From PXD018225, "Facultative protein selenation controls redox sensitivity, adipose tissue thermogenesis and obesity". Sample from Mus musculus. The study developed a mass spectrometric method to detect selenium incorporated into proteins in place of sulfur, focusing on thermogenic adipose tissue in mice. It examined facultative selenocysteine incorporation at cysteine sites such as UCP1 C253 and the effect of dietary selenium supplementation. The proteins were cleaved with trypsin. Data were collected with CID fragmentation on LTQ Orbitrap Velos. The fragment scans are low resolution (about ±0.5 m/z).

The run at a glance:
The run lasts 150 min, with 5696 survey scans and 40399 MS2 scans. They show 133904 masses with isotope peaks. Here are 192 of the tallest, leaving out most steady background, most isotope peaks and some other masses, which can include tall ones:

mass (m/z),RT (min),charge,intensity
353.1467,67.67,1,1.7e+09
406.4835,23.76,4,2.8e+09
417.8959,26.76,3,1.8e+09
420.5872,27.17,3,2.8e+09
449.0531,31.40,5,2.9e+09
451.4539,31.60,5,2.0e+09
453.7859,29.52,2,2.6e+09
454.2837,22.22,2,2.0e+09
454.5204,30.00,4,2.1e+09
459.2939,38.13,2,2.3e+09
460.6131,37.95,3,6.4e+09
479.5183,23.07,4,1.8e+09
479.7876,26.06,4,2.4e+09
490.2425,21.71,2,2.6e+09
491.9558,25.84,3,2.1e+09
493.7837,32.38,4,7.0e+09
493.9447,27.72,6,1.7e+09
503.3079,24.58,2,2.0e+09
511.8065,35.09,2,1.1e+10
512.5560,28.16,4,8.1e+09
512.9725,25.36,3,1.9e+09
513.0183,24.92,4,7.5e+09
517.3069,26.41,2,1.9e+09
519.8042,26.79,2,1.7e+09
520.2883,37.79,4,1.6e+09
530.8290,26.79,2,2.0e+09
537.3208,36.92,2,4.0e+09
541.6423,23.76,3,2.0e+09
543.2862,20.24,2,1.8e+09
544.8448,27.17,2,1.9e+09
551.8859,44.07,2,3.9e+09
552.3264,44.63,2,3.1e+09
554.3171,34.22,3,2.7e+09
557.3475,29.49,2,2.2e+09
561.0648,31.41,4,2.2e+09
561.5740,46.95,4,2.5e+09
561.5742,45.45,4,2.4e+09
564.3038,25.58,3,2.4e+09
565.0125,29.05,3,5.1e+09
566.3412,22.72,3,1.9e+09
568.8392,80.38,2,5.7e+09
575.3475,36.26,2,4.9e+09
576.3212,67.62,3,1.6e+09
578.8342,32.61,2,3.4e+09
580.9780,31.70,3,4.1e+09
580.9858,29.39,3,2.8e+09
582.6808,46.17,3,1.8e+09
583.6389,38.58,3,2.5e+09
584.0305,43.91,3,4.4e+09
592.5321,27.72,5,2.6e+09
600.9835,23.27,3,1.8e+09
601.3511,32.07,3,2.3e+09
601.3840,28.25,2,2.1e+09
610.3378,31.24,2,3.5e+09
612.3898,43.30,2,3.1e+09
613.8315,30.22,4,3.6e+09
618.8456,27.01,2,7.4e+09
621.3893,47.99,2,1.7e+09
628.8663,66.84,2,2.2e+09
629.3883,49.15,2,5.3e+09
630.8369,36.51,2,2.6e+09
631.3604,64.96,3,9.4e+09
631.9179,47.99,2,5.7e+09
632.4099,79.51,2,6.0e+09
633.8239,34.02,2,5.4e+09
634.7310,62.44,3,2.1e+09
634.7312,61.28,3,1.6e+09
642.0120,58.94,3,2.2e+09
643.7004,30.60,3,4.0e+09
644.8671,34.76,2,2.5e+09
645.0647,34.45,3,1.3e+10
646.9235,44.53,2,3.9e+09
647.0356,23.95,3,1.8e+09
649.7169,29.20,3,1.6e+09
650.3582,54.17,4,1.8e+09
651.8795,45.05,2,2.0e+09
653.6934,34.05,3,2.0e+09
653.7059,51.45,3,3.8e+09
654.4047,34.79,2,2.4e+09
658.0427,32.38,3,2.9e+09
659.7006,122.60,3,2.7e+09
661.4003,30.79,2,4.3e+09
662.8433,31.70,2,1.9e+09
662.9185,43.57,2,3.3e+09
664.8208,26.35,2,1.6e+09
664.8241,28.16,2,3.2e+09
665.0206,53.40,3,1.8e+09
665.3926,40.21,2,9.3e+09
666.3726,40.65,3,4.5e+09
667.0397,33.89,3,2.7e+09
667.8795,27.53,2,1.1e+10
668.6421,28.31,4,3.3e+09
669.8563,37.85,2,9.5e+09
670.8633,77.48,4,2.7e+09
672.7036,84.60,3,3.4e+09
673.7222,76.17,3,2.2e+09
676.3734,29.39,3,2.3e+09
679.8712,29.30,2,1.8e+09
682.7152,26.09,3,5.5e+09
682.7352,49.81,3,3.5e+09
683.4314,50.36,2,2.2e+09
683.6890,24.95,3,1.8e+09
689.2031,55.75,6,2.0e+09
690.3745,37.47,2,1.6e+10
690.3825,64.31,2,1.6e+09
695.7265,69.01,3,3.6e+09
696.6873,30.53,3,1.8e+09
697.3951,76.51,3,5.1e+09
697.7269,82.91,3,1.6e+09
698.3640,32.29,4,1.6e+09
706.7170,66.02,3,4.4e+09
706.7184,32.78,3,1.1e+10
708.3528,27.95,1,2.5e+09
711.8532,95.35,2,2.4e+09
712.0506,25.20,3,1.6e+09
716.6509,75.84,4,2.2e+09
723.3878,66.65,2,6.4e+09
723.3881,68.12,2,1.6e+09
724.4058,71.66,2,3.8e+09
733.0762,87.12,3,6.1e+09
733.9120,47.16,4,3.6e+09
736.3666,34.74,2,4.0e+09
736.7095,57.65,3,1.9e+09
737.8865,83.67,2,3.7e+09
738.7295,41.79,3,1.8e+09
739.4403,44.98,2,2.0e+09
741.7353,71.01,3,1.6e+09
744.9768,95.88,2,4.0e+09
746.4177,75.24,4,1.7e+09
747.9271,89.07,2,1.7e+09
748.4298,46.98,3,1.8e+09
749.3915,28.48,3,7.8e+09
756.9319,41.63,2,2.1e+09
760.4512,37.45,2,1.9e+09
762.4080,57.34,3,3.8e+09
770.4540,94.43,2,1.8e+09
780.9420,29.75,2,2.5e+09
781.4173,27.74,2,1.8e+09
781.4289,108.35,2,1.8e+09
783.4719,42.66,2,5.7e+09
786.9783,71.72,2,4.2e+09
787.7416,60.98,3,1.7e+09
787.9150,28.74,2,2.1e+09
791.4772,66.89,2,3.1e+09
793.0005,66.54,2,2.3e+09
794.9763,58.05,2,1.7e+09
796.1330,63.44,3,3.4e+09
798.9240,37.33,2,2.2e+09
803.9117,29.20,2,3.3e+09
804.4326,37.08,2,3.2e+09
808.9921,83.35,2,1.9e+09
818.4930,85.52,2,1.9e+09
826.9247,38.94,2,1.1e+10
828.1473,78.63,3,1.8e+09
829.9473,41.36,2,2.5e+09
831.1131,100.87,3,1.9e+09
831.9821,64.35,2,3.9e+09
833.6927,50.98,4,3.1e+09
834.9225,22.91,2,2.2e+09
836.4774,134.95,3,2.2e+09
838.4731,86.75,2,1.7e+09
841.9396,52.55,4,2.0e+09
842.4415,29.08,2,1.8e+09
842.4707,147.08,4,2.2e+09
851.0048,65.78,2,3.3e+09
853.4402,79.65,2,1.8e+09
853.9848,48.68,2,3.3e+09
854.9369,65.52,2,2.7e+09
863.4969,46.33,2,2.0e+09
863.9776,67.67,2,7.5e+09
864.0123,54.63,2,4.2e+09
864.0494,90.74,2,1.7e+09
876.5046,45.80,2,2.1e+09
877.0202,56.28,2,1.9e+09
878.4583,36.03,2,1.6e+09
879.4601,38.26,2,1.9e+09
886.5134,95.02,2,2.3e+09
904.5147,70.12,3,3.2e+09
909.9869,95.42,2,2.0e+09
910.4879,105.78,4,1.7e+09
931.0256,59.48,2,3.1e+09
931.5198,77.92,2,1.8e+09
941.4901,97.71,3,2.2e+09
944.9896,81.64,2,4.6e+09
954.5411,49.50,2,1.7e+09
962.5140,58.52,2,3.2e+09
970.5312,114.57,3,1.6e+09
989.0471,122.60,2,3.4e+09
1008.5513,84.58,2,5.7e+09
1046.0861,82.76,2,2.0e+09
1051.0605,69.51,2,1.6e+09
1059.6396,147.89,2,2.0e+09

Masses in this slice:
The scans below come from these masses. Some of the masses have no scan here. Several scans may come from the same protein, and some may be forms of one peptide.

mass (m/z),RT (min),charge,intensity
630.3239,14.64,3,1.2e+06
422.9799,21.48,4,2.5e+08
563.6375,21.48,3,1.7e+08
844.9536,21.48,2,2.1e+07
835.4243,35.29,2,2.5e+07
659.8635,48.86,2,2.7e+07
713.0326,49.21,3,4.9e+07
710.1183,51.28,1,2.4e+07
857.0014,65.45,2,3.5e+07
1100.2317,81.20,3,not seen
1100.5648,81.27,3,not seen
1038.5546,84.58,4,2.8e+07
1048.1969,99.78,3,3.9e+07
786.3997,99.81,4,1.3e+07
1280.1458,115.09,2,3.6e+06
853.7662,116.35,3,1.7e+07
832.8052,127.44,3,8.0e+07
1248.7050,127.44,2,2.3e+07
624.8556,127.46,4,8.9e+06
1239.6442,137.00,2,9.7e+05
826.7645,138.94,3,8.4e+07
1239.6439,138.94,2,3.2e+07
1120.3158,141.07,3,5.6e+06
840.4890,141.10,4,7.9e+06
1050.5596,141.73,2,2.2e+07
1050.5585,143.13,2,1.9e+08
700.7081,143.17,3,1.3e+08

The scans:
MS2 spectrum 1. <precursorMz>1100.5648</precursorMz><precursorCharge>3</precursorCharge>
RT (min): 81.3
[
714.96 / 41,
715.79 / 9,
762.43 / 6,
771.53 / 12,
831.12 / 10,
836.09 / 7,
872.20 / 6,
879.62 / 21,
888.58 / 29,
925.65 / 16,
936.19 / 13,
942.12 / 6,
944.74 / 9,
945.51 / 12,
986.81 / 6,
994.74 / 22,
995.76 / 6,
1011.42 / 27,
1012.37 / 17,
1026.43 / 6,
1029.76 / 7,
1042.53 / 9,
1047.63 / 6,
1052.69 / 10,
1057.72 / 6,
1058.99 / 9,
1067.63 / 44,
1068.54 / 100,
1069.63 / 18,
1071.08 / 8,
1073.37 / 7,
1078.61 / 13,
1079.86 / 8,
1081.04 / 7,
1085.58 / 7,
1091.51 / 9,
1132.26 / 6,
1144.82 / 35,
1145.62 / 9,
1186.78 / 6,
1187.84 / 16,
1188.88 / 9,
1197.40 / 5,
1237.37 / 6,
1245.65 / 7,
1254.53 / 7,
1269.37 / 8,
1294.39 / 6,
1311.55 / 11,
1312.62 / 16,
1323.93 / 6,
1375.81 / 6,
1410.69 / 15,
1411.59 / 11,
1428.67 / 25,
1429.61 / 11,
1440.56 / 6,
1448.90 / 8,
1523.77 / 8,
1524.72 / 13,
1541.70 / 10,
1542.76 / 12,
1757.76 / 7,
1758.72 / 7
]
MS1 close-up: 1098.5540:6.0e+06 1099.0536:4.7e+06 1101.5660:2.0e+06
Peak labels: 1011.42 y7 | 1197.40 y9 | 1311.55 y10 | 1410.69 y11 | 762.43 y12++ | 831.12 y13++ | 1757.76 y14 | 1057.72 y17++ | 1187.84 y19++ | 925.65 b6 | 1428.67 b10 | 714.96 b10++ | 1541.70 b11 | 771.53 b11++ | 888.58 b13++ | 945.51 b14++ | 994.74 b15++ | 1144.82 b18++ | 1448.90 b23++ | 1524.72 b11-NH3 | 936.19 y15++ or b14-H2O++ | 1042.53 b16-H2O++ or b24+++ | 1523.77 y12 or b11-H2O | 1012.37 y7 M+1 | 1411.59 y11 M+1 | 1429.61 b10 M+1 | 1758.72 y14 M+1
Match: [TMT6plex]-RTPQNVPYQDLPHLVNADGQYLFC[Nethylmaleimide]R via the M+1 peak [0.98]
Source protein: Monoglyceride lipase (Mgll, O35678)

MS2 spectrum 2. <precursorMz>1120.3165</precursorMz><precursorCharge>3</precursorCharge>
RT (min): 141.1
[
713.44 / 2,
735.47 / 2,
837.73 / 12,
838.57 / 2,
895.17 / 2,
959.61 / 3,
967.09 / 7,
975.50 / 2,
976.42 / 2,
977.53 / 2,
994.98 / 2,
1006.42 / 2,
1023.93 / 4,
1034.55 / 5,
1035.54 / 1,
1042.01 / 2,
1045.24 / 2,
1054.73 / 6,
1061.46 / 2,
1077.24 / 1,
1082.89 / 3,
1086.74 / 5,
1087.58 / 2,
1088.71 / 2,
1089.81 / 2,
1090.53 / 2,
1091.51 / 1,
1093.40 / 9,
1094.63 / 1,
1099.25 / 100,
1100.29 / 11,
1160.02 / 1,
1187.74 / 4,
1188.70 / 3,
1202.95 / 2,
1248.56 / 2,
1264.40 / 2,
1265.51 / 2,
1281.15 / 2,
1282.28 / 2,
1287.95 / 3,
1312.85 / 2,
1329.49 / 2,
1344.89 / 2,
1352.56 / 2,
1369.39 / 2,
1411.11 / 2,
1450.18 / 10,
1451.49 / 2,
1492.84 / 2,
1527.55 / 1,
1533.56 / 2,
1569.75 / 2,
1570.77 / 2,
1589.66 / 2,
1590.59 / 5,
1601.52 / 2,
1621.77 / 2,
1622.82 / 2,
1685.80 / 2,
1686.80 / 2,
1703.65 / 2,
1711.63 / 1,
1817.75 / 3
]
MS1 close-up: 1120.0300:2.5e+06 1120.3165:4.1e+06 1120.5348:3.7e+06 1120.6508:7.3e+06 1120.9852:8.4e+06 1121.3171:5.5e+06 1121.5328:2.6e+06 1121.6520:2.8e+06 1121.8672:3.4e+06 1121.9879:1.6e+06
Peak labels: 1090.53 y7 | 1187.74 y8 | 837.73 y10++ | 1202.95 y14++ | 1287.95 y16++ | 1450.18 y19++ | 967.09 y19+++ | 1082.89 y22+++ | 1086.74 b15++ | 1369.39 b20++ | 1091.51 y7 M+1 | 1188.70 y8 M+1
Match: [Acetyl]-ALSM[Oxidation]PLNGLK[TMT6plex]EEDK[TMT6plex]EPLIELFVK[TMT6plex] [0.99]
Source protein: Chloride intracellular channel protein 4 (Clic4, Q9QYB1)

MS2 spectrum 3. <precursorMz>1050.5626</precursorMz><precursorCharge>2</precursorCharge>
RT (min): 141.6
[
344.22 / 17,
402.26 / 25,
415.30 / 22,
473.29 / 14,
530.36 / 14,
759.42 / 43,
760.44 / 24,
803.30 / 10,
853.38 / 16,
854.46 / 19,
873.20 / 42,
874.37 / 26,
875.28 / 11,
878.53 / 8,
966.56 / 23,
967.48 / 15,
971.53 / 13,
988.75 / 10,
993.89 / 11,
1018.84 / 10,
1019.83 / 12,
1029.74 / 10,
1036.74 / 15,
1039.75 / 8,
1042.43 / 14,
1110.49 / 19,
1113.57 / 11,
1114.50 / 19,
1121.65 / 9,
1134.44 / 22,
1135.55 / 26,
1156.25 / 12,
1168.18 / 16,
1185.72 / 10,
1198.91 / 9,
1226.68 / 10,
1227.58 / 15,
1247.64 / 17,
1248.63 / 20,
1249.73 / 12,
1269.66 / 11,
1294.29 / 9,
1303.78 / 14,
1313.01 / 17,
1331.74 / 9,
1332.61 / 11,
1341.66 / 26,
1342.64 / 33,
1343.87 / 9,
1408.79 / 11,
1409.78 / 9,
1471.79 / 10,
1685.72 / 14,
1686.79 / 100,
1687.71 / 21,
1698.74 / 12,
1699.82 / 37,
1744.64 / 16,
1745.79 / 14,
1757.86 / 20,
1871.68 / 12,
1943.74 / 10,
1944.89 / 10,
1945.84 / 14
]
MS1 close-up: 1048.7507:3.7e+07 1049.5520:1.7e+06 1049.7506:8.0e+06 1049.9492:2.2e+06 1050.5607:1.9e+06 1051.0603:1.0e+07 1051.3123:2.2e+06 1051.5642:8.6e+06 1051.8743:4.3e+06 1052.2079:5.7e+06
Peak labels: 402.26 y4 | 759.42 y7 | 874.37 y8 | 1134.44 y10 | 1247.64 y11 | 1685.72 y14 | 344.22 b1 | 415.30 b2 | 853.38 b5 | 966.56 b6 | 1113.57 b7 | 1226.68 b8 | 1341.66 b9 | 1698.74 b12 | 760.44 y7 M+1 | 875.28 y8 M+1 | 967.48 b6 M+1
Match: [TMT6plex]-NAPC[Nethylmaleimide]ILFIDEIDAVGR [0.99]
Source protein: Mitochondrial inner membrane m-AAA protease component AFG3L2 (Afg3l2, Q8JZQ2)

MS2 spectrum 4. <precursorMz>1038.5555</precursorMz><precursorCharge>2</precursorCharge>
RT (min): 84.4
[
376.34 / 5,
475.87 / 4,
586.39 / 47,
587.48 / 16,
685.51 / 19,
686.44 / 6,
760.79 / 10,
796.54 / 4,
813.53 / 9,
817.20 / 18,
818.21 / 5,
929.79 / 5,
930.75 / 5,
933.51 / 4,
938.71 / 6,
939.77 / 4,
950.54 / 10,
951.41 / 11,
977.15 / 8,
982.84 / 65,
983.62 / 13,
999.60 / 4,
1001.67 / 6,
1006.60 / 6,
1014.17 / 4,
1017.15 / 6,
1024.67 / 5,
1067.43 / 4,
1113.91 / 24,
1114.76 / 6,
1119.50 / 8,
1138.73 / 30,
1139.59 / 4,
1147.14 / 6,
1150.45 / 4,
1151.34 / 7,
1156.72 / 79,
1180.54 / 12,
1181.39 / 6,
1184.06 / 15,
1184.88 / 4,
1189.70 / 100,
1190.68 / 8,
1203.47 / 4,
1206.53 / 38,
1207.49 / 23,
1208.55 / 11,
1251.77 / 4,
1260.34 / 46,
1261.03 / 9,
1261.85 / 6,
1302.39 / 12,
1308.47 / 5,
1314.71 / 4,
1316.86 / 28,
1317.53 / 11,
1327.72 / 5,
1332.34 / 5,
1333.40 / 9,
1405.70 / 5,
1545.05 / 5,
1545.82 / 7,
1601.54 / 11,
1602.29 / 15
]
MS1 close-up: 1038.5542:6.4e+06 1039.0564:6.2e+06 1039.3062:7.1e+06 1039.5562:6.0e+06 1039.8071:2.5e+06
Peak labels: no ion series assigned
Match: no peptide assigned

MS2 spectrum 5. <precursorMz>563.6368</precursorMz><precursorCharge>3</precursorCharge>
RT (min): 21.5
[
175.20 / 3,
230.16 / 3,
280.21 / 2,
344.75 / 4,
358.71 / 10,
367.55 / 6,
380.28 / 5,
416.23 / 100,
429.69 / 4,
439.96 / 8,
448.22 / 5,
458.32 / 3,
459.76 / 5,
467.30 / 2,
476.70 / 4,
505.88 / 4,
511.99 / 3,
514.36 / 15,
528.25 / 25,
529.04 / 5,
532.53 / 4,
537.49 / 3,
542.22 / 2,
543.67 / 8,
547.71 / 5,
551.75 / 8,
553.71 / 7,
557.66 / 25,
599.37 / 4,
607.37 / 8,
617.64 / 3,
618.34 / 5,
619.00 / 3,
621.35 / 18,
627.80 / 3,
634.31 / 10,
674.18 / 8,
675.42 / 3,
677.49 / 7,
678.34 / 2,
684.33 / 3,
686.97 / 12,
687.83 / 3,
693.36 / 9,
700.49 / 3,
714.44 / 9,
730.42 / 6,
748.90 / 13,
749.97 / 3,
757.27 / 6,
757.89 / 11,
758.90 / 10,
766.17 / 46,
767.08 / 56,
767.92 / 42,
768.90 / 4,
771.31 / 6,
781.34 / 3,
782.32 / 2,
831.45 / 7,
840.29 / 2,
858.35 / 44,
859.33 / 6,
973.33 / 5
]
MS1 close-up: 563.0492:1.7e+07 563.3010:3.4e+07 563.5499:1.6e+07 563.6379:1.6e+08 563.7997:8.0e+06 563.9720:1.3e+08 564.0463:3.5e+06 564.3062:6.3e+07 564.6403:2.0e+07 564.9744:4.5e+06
Peak labels: 175.20 y1 | 448.22 y3 | 634.31 y4 | 771.31 y5 | 858.35 y6 | 429.69 y6++ | 973.33 y7 | 551.75 y8++ | 358.71 b2++ | 831.45 b3 | 416.23 b3++ | 459.76 b4++ | 528.25 b5++ | 621.35 b6++ | 714.44 b7++ | 757.89 b8++ | 748.90 b8-H2O++ | 557.66 precursor-H2O+++ | 859.33 y6 M+1
Match: [TMT6plex]-K[TMT6plex]EDSHWWSR [0.99]
Source protein: Mitochondrial inner membrane m-AAA protease component AFG3L2 (Afg3l2, Q8JZQ2)

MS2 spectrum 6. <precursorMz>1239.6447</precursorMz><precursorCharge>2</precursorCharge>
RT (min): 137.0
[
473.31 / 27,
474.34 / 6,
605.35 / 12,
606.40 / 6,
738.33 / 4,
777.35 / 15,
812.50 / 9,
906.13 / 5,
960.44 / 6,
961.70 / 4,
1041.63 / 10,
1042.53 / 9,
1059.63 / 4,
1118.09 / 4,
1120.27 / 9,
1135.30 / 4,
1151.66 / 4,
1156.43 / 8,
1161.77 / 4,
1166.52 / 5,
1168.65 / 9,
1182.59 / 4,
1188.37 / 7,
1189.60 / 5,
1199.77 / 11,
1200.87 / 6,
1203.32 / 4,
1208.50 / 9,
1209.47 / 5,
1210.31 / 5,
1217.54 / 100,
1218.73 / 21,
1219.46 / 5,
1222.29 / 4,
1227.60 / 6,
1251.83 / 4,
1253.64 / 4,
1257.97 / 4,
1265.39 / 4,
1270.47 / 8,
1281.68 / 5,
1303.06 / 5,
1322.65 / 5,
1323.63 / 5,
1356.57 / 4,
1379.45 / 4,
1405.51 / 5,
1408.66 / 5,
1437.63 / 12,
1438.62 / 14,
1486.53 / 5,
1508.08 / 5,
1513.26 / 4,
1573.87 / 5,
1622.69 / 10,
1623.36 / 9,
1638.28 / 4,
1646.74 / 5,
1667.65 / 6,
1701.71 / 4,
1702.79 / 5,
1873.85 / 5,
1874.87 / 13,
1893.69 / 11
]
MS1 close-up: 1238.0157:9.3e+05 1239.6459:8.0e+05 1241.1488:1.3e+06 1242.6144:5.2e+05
Peak labels: 473.31 y2 | 1041.63 y6 | 1227.60 y8 | 1701.71 y12 | 1873.85 y14 | 605.35 b3 | 777.35 b5 | 1322.65 b10 | 1437.63 b11 | 1323.63 y9-NH3 | 1874.87 b14-H2O | 474.34 y2 M+1 | 606.40 b3 M+1 | 1438.62 b11 M+1
Match: [TMT6plex]-FLDGDEMTLADC[Nethylmaleimide]NLLPK[TMT6plex] [0.90]
Source protein: Chloride intracellular channel protein 4 (Clic4, Q9QYB1)

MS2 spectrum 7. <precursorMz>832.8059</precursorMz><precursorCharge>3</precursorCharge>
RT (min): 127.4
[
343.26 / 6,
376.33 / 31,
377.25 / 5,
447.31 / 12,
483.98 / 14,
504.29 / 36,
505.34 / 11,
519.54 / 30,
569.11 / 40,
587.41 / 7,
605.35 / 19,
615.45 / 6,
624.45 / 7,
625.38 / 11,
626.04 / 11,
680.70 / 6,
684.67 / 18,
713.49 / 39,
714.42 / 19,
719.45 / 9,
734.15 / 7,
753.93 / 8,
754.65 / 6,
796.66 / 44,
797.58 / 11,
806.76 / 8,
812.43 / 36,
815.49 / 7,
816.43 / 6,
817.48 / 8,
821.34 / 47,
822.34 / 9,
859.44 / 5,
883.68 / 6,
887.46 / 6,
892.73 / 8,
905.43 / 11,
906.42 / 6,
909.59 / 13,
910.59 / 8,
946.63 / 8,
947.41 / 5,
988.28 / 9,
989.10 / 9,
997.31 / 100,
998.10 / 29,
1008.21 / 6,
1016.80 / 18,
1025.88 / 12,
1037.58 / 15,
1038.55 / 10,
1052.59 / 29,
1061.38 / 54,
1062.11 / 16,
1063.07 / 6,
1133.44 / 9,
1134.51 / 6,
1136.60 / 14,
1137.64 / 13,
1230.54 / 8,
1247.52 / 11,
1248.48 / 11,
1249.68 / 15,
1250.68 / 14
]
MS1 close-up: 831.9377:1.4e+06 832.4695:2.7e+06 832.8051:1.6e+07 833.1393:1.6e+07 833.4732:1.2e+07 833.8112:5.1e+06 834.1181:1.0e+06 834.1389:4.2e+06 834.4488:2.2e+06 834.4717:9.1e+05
Peak labels: 376.33 y1 | 447.31 y2 | 504.29 y3 | 605.35 y4 | 719.45 y5 | 905.43 y7 | 1133.44 y8 | 1247.52 y9 | 624.45 y9++ | 680.70 y10++ | 892.73 y15++ | 343.26 b1 | 713.49 b5 | 909.59 b7 | 483.98 b8++ | 1037.58 b9 | 1136.60 b10 | 569.11 b10++ | 1249.68 b11 | 625.38 b11++ | 796.66 b13++ | 946.63 b16++ | 997.31 b17++ | 1061.38 b19++ | 587.41 y4-H2O | 817.48 y6-NH3 | 887.46 y7-H2O | 1230.54 y9-NH3 | 377.25 y1 M+1 | 505.34 y3 M+1 | 714.42 b5 M+1 | 906.42 y7 M+1 | 910.59 b7 M+1 | 1038.55 b9 M+1 | 1134.51 y8 M+1 | 1248.48 y9 M+1 | 1250.68 b11 M+1
Match: [TMT6plex]-ISLGLPVGAVINC[Nethylmaleimide]ADNTGAK[TMT6plex] [0.99]
Source protein: Large ribosomal subunit protein uL14 (Rpl23, P62830)

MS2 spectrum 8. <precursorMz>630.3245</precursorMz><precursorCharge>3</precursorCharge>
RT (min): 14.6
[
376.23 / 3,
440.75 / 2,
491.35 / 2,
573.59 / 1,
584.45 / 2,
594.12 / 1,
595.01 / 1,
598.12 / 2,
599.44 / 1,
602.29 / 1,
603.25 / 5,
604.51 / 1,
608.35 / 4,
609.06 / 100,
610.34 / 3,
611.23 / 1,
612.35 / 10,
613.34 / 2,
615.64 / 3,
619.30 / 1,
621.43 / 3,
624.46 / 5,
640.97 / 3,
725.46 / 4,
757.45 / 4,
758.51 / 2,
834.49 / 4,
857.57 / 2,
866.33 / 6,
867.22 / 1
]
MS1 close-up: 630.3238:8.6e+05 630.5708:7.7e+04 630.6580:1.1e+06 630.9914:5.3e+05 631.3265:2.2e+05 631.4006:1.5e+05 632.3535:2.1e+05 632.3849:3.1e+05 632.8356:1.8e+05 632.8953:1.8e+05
Peak labels: 640.97 y9++ | 609.06 b3 | 757.45 b11++ | 624.46 precursor-H2O+++
Match: [TMT6plex]-TYDRDNSGM[Oxidation]IDK[TMT6plex] [0.55]
Source protein: Programmed cell death protein 6 (Pdcd6, P12815), if the peptide is right

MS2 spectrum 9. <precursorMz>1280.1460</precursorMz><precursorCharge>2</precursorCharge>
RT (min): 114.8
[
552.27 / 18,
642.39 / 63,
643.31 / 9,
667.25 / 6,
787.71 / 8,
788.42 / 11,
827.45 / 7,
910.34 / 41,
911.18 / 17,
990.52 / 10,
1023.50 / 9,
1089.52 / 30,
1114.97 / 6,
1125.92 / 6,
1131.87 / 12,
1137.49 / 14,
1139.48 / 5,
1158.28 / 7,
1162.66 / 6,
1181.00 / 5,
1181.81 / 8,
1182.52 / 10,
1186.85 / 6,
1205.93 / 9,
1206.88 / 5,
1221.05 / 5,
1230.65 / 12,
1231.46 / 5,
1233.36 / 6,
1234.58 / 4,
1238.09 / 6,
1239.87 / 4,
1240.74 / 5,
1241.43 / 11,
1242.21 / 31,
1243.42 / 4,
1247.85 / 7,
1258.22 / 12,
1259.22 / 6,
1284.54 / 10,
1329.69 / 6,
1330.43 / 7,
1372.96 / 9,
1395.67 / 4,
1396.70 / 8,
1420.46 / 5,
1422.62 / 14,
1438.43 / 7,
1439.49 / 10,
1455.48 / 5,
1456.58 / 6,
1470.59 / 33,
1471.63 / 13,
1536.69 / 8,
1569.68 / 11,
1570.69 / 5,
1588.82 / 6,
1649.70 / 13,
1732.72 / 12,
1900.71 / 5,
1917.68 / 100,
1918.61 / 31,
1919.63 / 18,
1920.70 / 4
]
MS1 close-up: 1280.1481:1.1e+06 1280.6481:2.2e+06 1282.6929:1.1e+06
Peak labels: 552.27 y4 | 667.25 y5 | 910.34 y8 | 1023.50 y9 | 1137.49 y10 | 1284.54 y11 | 1470.59 y12 | 1569.68 y13 | 1732.72 y14 | 1917.68 y16 | 1114.97 y19++ | 642.39 b4 | 827.45 b6 | 990.52 b7 | 1089.52 b8 | 1422.62 b10 | 1536.69 b11 | 1649.70 b12 | 1900.71 y16-NH3 | 643.31 b4 M+1 | 911.18 y8 M+1 | 1471.63 y12 M+1 | 1570.69 y13 M+1 | 1918.61 y16 M+1
Match: [TMT6plex]-TPVDGQYVWFNIGSVDTFER [0.99]
Source protein: Mitochondrial inner membrane m-AAA protease component AFG3L2 (Afg3l2, Q8JZQ2)

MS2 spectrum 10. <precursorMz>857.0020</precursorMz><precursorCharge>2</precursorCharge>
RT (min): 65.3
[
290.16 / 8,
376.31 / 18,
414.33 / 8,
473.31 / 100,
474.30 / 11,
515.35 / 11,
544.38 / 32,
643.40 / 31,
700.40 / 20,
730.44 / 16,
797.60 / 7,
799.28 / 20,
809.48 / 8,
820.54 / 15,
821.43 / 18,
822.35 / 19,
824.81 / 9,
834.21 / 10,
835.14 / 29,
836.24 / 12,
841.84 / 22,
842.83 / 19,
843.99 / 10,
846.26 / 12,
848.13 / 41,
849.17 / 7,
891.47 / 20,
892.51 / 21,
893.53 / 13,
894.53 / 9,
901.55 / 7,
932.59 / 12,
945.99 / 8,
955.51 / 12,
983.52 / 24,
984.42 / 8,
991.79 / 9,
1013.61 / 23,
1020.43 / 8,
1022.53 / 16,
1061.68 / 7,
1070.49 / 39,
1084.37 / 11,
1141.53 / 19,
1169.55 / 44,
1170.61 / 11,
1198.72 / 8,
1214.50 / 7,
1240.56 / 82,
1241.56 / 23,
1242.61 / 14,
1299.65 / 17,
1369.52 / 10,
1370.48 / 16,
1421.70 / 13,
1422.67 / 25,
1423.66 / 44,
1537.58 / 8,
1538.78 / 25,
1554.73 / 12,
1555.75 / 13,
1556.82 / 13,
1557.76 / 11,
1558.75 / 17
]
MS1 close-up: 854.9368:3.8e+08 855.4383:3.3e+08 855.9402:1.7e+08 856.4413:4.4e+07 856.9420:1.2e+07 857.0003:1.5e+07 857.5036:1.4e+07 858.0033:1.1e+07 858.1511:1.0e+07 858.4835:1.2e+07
Peak labels: 376.31 y1 | 473.31 y2 | 544.38 y3 | 730.44 y4 | 1013.61 y6 | 1070.49 y7 | 1198.72 y8 | 1299.65 y9 | 414.33 b2 | 515.35 b3 | 643.40 b4 | 700.40 b5 | 797.60 b6 | 983.52 b7 | 1169.55 b8 | 1240.56 b9 | 955.51 a7 | 848.13 precursor-H2O++ | 474.30 y2 M+1 | 984.42 b7 M+1 | 1170.61 b8 M+1 | 1241.56 b9 M+1
Match: [TMT6plex]-ALTQGPWWAPK[TMT6plex] [0.99]
Source protein: 1-phosphatidylinositol 4,5-bisphosphate phosphodiesterase delta-1 (Plcd1, Q8R3B1)

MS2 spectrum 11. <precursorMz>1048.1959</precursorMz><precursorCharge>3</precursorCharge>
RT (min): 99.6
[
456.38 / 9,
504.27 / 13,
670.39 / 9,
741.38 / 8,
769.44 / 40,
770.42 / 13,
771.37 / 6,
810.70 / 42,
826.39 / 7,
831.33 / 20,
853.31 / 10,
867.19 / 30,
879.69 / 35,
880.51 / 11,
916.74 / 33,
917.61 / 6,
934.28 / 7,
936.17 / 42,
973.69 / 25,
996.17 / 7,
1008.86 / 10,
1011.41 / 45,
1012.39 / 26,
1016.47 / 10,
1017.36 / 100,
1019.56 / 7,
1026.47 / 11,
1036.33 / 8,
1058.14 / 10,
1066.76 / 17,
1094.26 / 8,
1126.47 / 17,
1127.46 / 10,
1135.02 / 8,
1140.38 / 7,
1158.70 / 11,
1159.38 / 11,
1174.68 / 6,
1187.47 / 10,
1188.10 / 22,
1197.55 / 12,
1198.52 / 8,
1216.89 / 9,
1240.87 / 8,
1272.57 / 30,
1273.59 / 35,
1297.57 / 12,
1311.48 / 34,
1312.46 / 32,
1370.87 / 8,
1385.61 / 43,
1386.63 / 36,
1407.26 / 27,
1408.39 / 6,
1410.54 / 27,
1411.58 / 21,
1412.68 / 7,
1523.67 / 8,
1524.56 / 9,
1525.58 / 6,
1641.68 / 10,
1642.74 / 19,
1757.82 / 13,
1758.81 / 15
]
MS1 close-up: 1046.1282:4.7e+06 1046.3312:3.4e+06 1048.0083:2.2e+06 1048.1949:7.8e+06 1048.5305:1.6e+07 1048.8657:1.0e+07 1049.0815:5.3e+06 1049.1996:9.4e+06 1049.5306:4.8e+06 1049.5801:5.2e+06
Peak labels: 826.39 y5 | 1011.41 y7 | 1126.47 y8 | 1197.55 y9 | 1311.48 y10 | 1410.54 y11 | 1523.67 y12 | 831.33 y13++ | 1757.82 y14 | 879.69 y14++ | 936.17 y15++ | 1187.47 y19++ | 670.39 b4 | 769.44 b5 | 1272.57 b9 | 1385.61 b10 | 810.70 b12++ | 867.19 b13++ | 916.74 b14++ | 973.69 b15++ | 1008.86 b16++ | 1066.76 b17++ | 1159.38 b19++ | 1240.87 b20++ | 1297.57 b21++ | 1370.87 b22++ | 1642.74 y13-H2O | 1140.38 b8-NH3 | 741.38 a5 | 770.42 b5 M+1 | 1012.39 y7 M+1 | 1127.46 y8 M+1 | 1198.52 y9 M+1 | 1312.46 y10 M+1 | 1386.63 b10 M+1 | 1411.58 y11 M+1 | 1524.56 y12 M+1 | 1758.81 y14 M+1
Match: [TMT6plex]-TPQNVPYQDLPHLVNADGQYLFC[Nethylmaleimide]R [0.99]
Source protein: Monoglyceride lipase (Mgll, O35678)

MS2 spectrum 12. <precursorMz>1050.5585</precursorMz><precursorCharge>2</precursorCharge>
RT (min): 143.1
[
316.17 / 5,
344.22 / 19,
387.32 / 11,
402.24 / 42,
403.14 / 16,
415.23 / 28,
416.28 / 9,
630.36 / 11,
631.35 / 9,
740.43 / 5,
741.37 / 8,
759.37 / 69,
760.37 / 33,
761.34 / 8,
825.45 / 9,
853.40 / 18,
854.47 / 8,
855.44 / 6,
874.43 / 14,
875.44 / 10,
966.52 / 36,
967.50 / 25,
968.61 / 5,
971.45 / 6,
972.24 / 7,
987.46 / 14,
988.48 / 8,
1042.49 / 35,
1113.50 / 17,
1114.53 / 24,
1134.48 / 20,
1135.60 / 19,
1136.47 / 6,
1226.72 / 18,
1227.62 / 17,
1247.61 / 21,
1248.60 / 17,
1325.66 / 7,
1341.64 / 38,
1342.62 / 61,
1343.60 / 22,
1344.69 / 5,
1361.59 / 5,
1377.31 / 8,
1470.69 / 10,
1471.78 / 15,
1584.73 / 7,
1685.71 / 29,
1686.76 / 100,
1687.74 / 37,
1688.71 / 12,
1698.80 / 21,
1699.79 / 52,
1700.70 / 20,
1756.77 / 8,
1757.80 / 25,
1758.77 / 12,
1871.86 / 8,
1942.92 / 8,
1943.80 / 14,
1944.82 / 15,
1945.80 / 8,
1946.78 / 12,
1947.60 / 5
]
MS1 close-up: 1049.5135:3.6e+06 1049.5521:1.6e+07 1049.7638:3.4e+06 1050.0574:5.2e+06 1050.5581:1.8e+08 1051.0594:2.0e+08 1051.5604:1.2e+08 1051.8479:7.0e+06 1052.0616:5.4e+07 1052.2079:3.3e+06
The same precursor as scan 3, but 2 min later. The peaks in common include that scan's b9, b12, y4, y7, y8, y10, y11 and y14.
Peak labels: 402.24 y4 | 630.36 y6 | 759.37 y7 | 874.43 y8 | 987.46 y9 | 1134.48 y10 | 1247.61 y11 | 1685.71 y14 | 1756.77 y15 | 344.22 b1 | 415.23 b2 | 740.43 b4 | 853.40 b5 | 966.52 b6 | 1113.50 b7 | 1226.72 b8 | 1341.64 b9 | 1470.69 b10 | 1698.80 b12 | 741.37 y7-H2O | 316.17 a1 | 387.32 a2 | 825.45 a5 | 1042.49 precursor-NH3++ | 403.14 y4 M+1 | 416.28 b2 M+1 | 760.37 y7 M+1 | 854.47 b5 M+1 | 967.50 b6 M+1 | 988.48 y9 M+1 | 1227.62 b8 M+1 | 1248.60 y11 M+1
Match: [TMT6plex]-NAPC[Nethylmaleimide]ILFIDEIDAVGR [0.99]
Source protein: Mitochondrial inner membrane m-AAA protease component AFG3L2 (Afg3l2, Q8JZQ2)

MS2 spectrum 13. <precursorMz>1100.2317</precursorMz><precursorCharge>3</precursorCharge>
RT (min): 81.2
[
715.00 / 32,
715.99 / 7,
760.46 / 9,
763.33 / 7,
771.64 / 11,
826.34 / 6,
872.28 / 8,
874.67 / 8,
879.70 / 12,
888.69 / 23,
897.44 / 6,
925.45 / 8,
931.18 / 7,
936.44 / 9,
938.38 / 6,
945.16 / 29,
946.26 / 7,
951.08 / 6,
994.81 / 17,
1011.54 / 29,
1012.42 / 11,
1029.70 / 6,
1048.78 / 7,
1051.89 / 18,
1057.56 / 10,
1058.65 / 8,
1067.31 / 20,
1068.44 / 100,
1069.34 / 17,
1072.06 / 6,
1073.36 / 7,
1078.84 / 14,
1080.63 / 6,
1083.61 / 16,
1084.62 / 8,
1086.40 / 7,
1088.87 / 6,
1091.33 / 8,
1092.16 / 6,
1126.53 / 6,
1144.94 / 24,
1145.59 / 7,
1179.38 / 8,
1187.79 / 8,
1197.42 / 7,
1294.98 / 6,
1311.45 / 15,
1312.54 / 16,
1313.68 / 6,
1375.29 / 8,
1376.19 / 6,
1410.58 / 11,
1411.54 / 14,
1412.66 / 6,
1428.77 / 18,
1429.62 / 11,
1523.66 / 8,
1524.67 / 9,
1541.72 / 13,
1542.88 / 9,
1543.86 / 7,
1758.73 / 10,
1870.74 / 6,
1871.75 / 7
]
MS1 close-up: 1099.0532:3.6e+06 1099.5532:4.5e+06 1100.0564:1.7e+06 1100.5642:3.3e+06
Compared with scan 11, the neutral mass is about 156.11 Da heavier. The peaks in common include that scan's y7, y8, y9, y10, y11, y12 and y19++. Shifted by that mass, divided by the ion's charge: that scan's b5 to 925.45 (b6 here), b9 to 1428.77 (b10 here), b10 to 1541.72 (b11 here), b12++ to 888.69 (b13++ here), b13++ to 945.16 (b14++ here).
Peak labels: 1011.54 y7 | 1126.53 y8 | 1197.42 y9 | 1311.45 y10 | 1410.58 y11 | 1523.66 y12 | 1870.74 y15 | 1057.56 y17++ | 1187.79 y19++ | 925.45 b6 | 1428.77 b10 | 715.00 b10++ | 1541.72 b11 | 771.64 b11++ | 888.69 b13++ | 945.16 b14++ | 994.81 b15++ | 1051.89 b16++ | 1144.94 b18++ | 1375.29 b22++ | 1411.54 b10-NH3 | 1524.67 b11-NH3 | 1012.42 y7 M+1 | 1312.54 y10 M+1 | 1412.66 b10-NH3 M+1 | 1429.62 b10 M+1 | 1542.88 b11 M+1
Match: [TMT6plex]-RTPQNVPYQDLPHLVNADGQYLFC[Nethylmaleimide]R [0.99]
Source protein: Monoglyceride lipase (Mgll, O35678)

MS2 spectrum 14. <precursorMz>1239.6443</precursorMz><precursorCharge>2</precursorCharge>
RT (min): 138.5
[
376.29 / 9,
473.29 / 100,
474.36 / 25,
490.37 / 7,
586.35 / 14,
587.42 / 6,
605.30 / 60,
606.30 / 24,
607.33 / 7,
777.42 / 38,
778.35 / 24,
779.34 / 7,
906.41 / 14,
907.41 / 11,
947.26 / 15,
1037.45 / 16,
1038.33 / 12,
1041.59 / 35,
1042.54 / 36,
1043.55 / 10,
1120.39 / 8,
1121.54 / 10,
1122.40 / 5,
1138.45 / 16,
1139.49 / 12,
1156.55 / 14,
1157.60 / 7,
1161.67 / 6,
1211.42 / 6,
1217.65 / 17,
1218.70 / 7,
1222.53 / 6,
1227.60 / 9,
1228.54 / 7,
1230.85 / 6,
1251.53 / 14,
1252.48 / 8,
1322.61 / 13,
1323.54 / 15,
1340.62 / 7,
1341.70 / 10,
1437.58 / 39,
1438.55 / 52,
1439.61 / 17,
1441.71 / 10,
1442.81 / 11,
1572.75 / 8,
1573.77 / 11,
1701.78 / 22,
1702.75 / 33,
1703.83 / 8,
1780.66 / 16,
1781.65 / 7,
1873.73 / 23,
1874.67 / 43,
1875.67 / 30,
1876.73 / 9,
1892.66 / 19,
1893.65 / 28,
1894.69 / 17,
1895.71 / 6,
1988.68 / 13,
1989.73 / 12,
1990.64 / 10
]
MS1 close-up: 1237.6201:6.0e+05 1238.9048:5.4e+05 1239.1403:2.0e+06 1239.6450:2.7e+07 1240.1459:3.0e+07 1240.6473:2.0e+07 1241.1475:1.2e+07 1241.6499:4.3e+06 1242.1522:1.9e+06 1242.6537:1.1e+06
The same precursor as scan 6, but 2 min later. The peaks in common include scan 6's b5, b10, b11, y2, y6, y8, y12 and y14.
Peak labels: 376.29 y1 | 473.29 y2 | 586.35 y3 | 1041.59 y6 | 1156.55 y7 | 1227.60 y8 | 1340.62 y9 | 1441.71 y10 | 1572.75 y11 | 1701.78 y12 | 1873.73 y14 | 490.37 b2 | 605.30 b3 | 777.42 b5 | 906.41 b6 | 1037.45 b7 | 1138.45 b8 | 1251.53 b9 | 1322.61 b10 | 1437.58 b11 | 1892.66 b14 | 1042.54 y16-H2O++ | 1120.39 b8-H2O | 474.36 y2 M+1 | 606.30 b3 M+1 | 778.35 b5 M+1 | 1038.33 b7 M+1 | 1139.49 b8 M+1 | 1157.60 y7 M+1 | 1228.54 y8 M+1 | 1252.48 b9 M+1 | 1442.81 y10 M+1
Match: [TMT6plex]-FLDGDEMTLADC[Nethylmaleimide]NLLPK[TMT6plex] [0.99]
Source protein: Chloride intracellular channel protein 4 (Clic4, Q9QYB1)

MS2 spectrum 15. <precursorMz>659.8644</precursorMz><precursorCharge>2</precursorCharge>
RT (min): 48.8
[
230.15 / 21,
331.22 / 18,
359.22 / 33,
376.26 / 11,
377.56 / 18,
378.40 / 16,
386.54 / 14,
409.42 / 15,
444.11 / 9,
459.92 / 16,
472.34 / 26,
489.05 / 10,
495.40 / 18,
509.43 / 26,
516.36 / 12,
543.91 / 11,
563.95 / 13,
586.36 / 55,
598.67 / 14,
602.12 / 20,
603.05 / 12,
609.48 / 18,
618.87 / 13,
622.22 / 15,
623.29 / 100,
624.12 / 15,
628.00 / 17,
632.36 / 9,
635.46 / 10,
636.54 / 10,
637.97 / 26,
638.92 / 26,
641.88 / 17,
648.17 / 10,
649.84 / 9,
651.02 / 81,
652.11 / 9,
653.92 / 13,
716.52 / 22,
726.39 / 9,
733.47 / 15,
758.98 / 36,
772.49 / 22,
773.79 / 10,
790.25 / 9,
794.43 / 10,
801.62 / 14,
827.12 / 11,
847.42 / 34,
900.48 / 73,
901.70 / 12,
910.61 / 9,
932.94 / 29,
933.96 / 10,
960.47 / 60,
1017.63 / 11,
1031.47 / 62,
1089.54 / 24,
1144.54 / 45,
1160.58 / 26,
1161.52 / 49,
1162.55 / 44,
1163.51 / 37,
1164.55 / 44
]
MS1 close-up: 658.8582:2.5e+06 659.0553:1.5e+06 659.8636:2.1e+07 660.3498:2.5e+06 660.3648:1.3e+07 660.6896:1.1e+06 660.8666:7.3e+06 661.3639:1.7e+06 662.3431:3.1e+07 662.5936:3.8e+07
Peak labels: 733.47 y5 | 847.42 y6 | 960.47 y7 | 359.22 b1 | 472.34 b2 | 586.36 b3 | 772.49 b4 | 900.48 b5 | 1031.47 b6 | 1144.54 b7 | 331.22 a1 | 651.02 precursor-H2O++
Match: [TMT6plex]-EINWQMIR [0.99]
Source protein: Bridge-like lipid transfer protein family member 3B (Bltp3b, A2RSJ4)

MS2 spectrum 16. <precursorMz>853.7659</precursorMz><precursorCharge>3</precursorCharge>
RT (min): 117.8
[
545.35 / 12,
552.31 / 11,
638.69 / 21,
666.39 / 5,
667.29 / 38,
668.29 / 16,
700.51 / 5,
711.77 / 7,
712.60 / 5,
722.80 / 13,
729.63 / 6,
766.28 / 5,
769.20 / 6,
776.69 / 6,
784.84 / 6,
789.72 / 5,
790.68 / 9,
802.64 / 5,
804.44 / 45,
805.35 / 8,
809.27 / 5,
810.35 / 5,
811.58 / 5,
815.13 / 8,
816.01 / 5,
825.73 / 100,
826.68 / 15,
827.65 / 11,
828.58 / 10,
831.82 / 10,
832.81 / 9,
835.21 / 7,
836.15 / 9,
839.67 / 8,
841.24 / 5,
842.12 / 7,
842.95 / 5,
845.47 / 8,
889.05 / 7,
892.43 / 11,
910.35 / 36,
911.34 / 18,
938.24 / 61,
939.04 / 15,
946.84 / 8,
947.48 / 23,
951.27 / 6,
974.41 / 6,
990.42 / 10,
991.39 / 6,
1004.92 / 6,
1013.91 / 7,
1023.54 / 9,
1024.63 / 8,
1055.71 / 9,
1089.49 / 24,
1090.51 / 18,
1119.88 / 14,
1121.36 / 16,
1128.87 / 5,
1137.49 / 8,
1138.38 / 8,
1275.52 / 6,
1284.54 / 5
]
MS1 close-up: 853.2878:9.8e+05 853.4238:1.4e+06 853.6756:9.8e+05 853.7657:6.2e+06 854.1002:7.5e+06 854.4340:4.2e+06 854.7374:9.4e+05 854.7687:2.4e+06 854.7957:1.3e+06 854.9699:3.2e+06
The same neutral mass as scan 9, at another charge, but 3 min later. Recurring here: scan 9's b7, b8, y4, y5, y8, y9, y10 and y11.
Peak labels: 552.31 y4 | 667.29 y5 | 766.28 y6 | 910.35 y8 | 1023.54 y9 | 1137.49 y10 | 1284.54 y11 | 990.42 b7 | 1089.49 b8 | 1275.52 b9 | 825.73 b12++ | 947.48 b15++ | 892.43 y8-H2O | 938.24 b15-H2O++ | 668.29 y5 M+1 | 911.34 y8 M+1 | 991.39 b7 M+1 | 1090.51 b8 M+1
Match: [TMT6plex]-TPVDGQYVWFNIGSVDTFER [0.99]
Source protein: Mitochondrial inner membrane m-AAA protease component AFG3L2 (Afg3l2, Q8JZQ2)

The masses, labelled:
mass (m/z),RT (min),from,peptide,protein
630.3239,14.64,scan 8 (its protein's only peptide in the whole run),[TMT6plex]-TYDRDNSGM[Oxidation]IDK[TMT6plex] (uncertain),"Pdcd6, if the peptide is right (rests on one peptide)"
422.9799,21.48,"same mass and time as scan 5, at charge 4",[TMT6plex]-K[TMT6plex]EDSHWWSR,Afg3l2
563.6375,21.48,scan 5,[TMT6plex]-K[TMT6plex]EDSHWWSR,Afg3l2
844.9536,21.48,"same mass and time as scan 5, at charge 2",[TMT6plex]-K[TMT6plex]EDSHWWSR,Afg3l2
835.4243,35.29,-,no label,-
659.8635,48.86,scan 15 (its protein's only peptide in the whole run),[TMT6plex]-EINWQMIR,Bltp3b (rests on one peptide)
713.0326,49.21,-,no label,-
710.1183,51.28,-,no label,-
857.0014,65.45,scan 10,[TMT6plex]-ALTQGPWWAPK[TMT6plex],Plcd1
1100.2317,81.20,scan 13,[TMT6plex]-RTPQNVPYQDLPHLVNADGQYLFC[Nethylmaleimide]R,Mgll
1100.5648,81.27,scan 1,[TMT6plex]-RTPQNVPYQDLPHLVNADGQYLFC[Nethylmaleimide]R via the M+1 peak,Mgll
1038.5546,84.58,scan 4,no label,-
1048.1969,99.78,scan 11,[TMT6plex]-TPQNVPYQDLPHLVNADGQYLFC[Nethylmaleimide]R,Mgll
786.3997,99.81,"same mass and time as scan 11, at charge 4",[TMT6plex]-TPQNVPYQDLPHLVNADGQYLFC[Nethylmaleimide]R,Mgll
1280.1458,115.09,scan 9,[TMT6plex]-TPVDGQYVWFNIGSVDTFER,Afg3l2
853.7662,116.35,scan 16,[TMT6plex]-TPVDGQYVWFNIGSVDTFER,Afg3l2
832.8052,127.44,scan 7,[TMT6plex]-ISLGLPVGAVINC[Nethylmaleimide]ADNTGAK[TMT6plex],Rpl23
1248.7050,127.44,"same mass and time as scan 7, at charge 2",[TMT6plex]-ISLGLPVGAVINC[Nethylmaleimide]ADNTGAK[TMT6plex],Rpl23
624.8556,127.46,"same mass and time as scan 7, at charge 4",[TMT6plex]-ISLGLPVGAVINC[Nethylmaleimide]ADNTGAK[TMT6plex],Rpl23
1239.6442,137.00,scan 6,[TMT6plex]-FLDGDEMTLADC[Nethylmaleimide]NLLPK[TMT6plex],Clic4
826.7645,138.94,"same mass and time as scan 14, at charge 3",[TMT6plex]-FLDGDEMTLADC[Nethylmaleimide]NLLPK[TMT6plex],Clic4
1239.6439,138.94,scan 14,[TMT6plex]-FLDGDEMTLADC[Nethylmaleimide]NLLPK[TMT6plex],Clic4
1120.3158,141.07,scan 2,[Acetyl]-ALSM[Oxidation]PLNGLK[TMT6plex]EEDK[TMT6plex]EPLIELFVK[TMT6plex],Clic4
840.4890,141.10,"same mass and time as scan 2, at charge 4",[Acetyl]-ALSM[Oxidation]PLNGLK[TMT6plex]EEDK[TMT6plex]EPLIELFVK[TMT6plex],Clic4
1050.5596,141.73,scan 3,[TMT6plex]-NAPC[Nethylmaleimide]ILFIDEIDAVGR,Afg3l2
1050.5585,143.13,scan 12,[TMT6plex]-NAPC[Nethylmaleimide]ILFIDEIDAVGR,Afg3l2
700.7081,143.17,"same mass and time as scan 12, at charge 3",[TMT6plex]-NAPC[Nethylmaleimide]ILFIDEIDAVGR,Afg3l2

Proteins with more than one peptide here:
- Scans 1, 11 and 13: 2 peptides of Monoglyceride lipase (Mgll, O35678). These scans cover residues 9-33 of its 303 residues.
- Scans 2, 6 and 14: 2 peptides of Chloride intracellular channel protein 4 (Clic4, Q9QYB1). These scans cover residues 2-24 and 178-194 of its 253 residues.
- Scans 3, 5, 9, 12 and 16: 3 peptides of Mitochondrial inner membrane m-AAA protease component AFG3L2 (Afg3l2, Q8JZQ2). These scans cover residues 121-129, 204-223 and 398-413 of its 802 residues.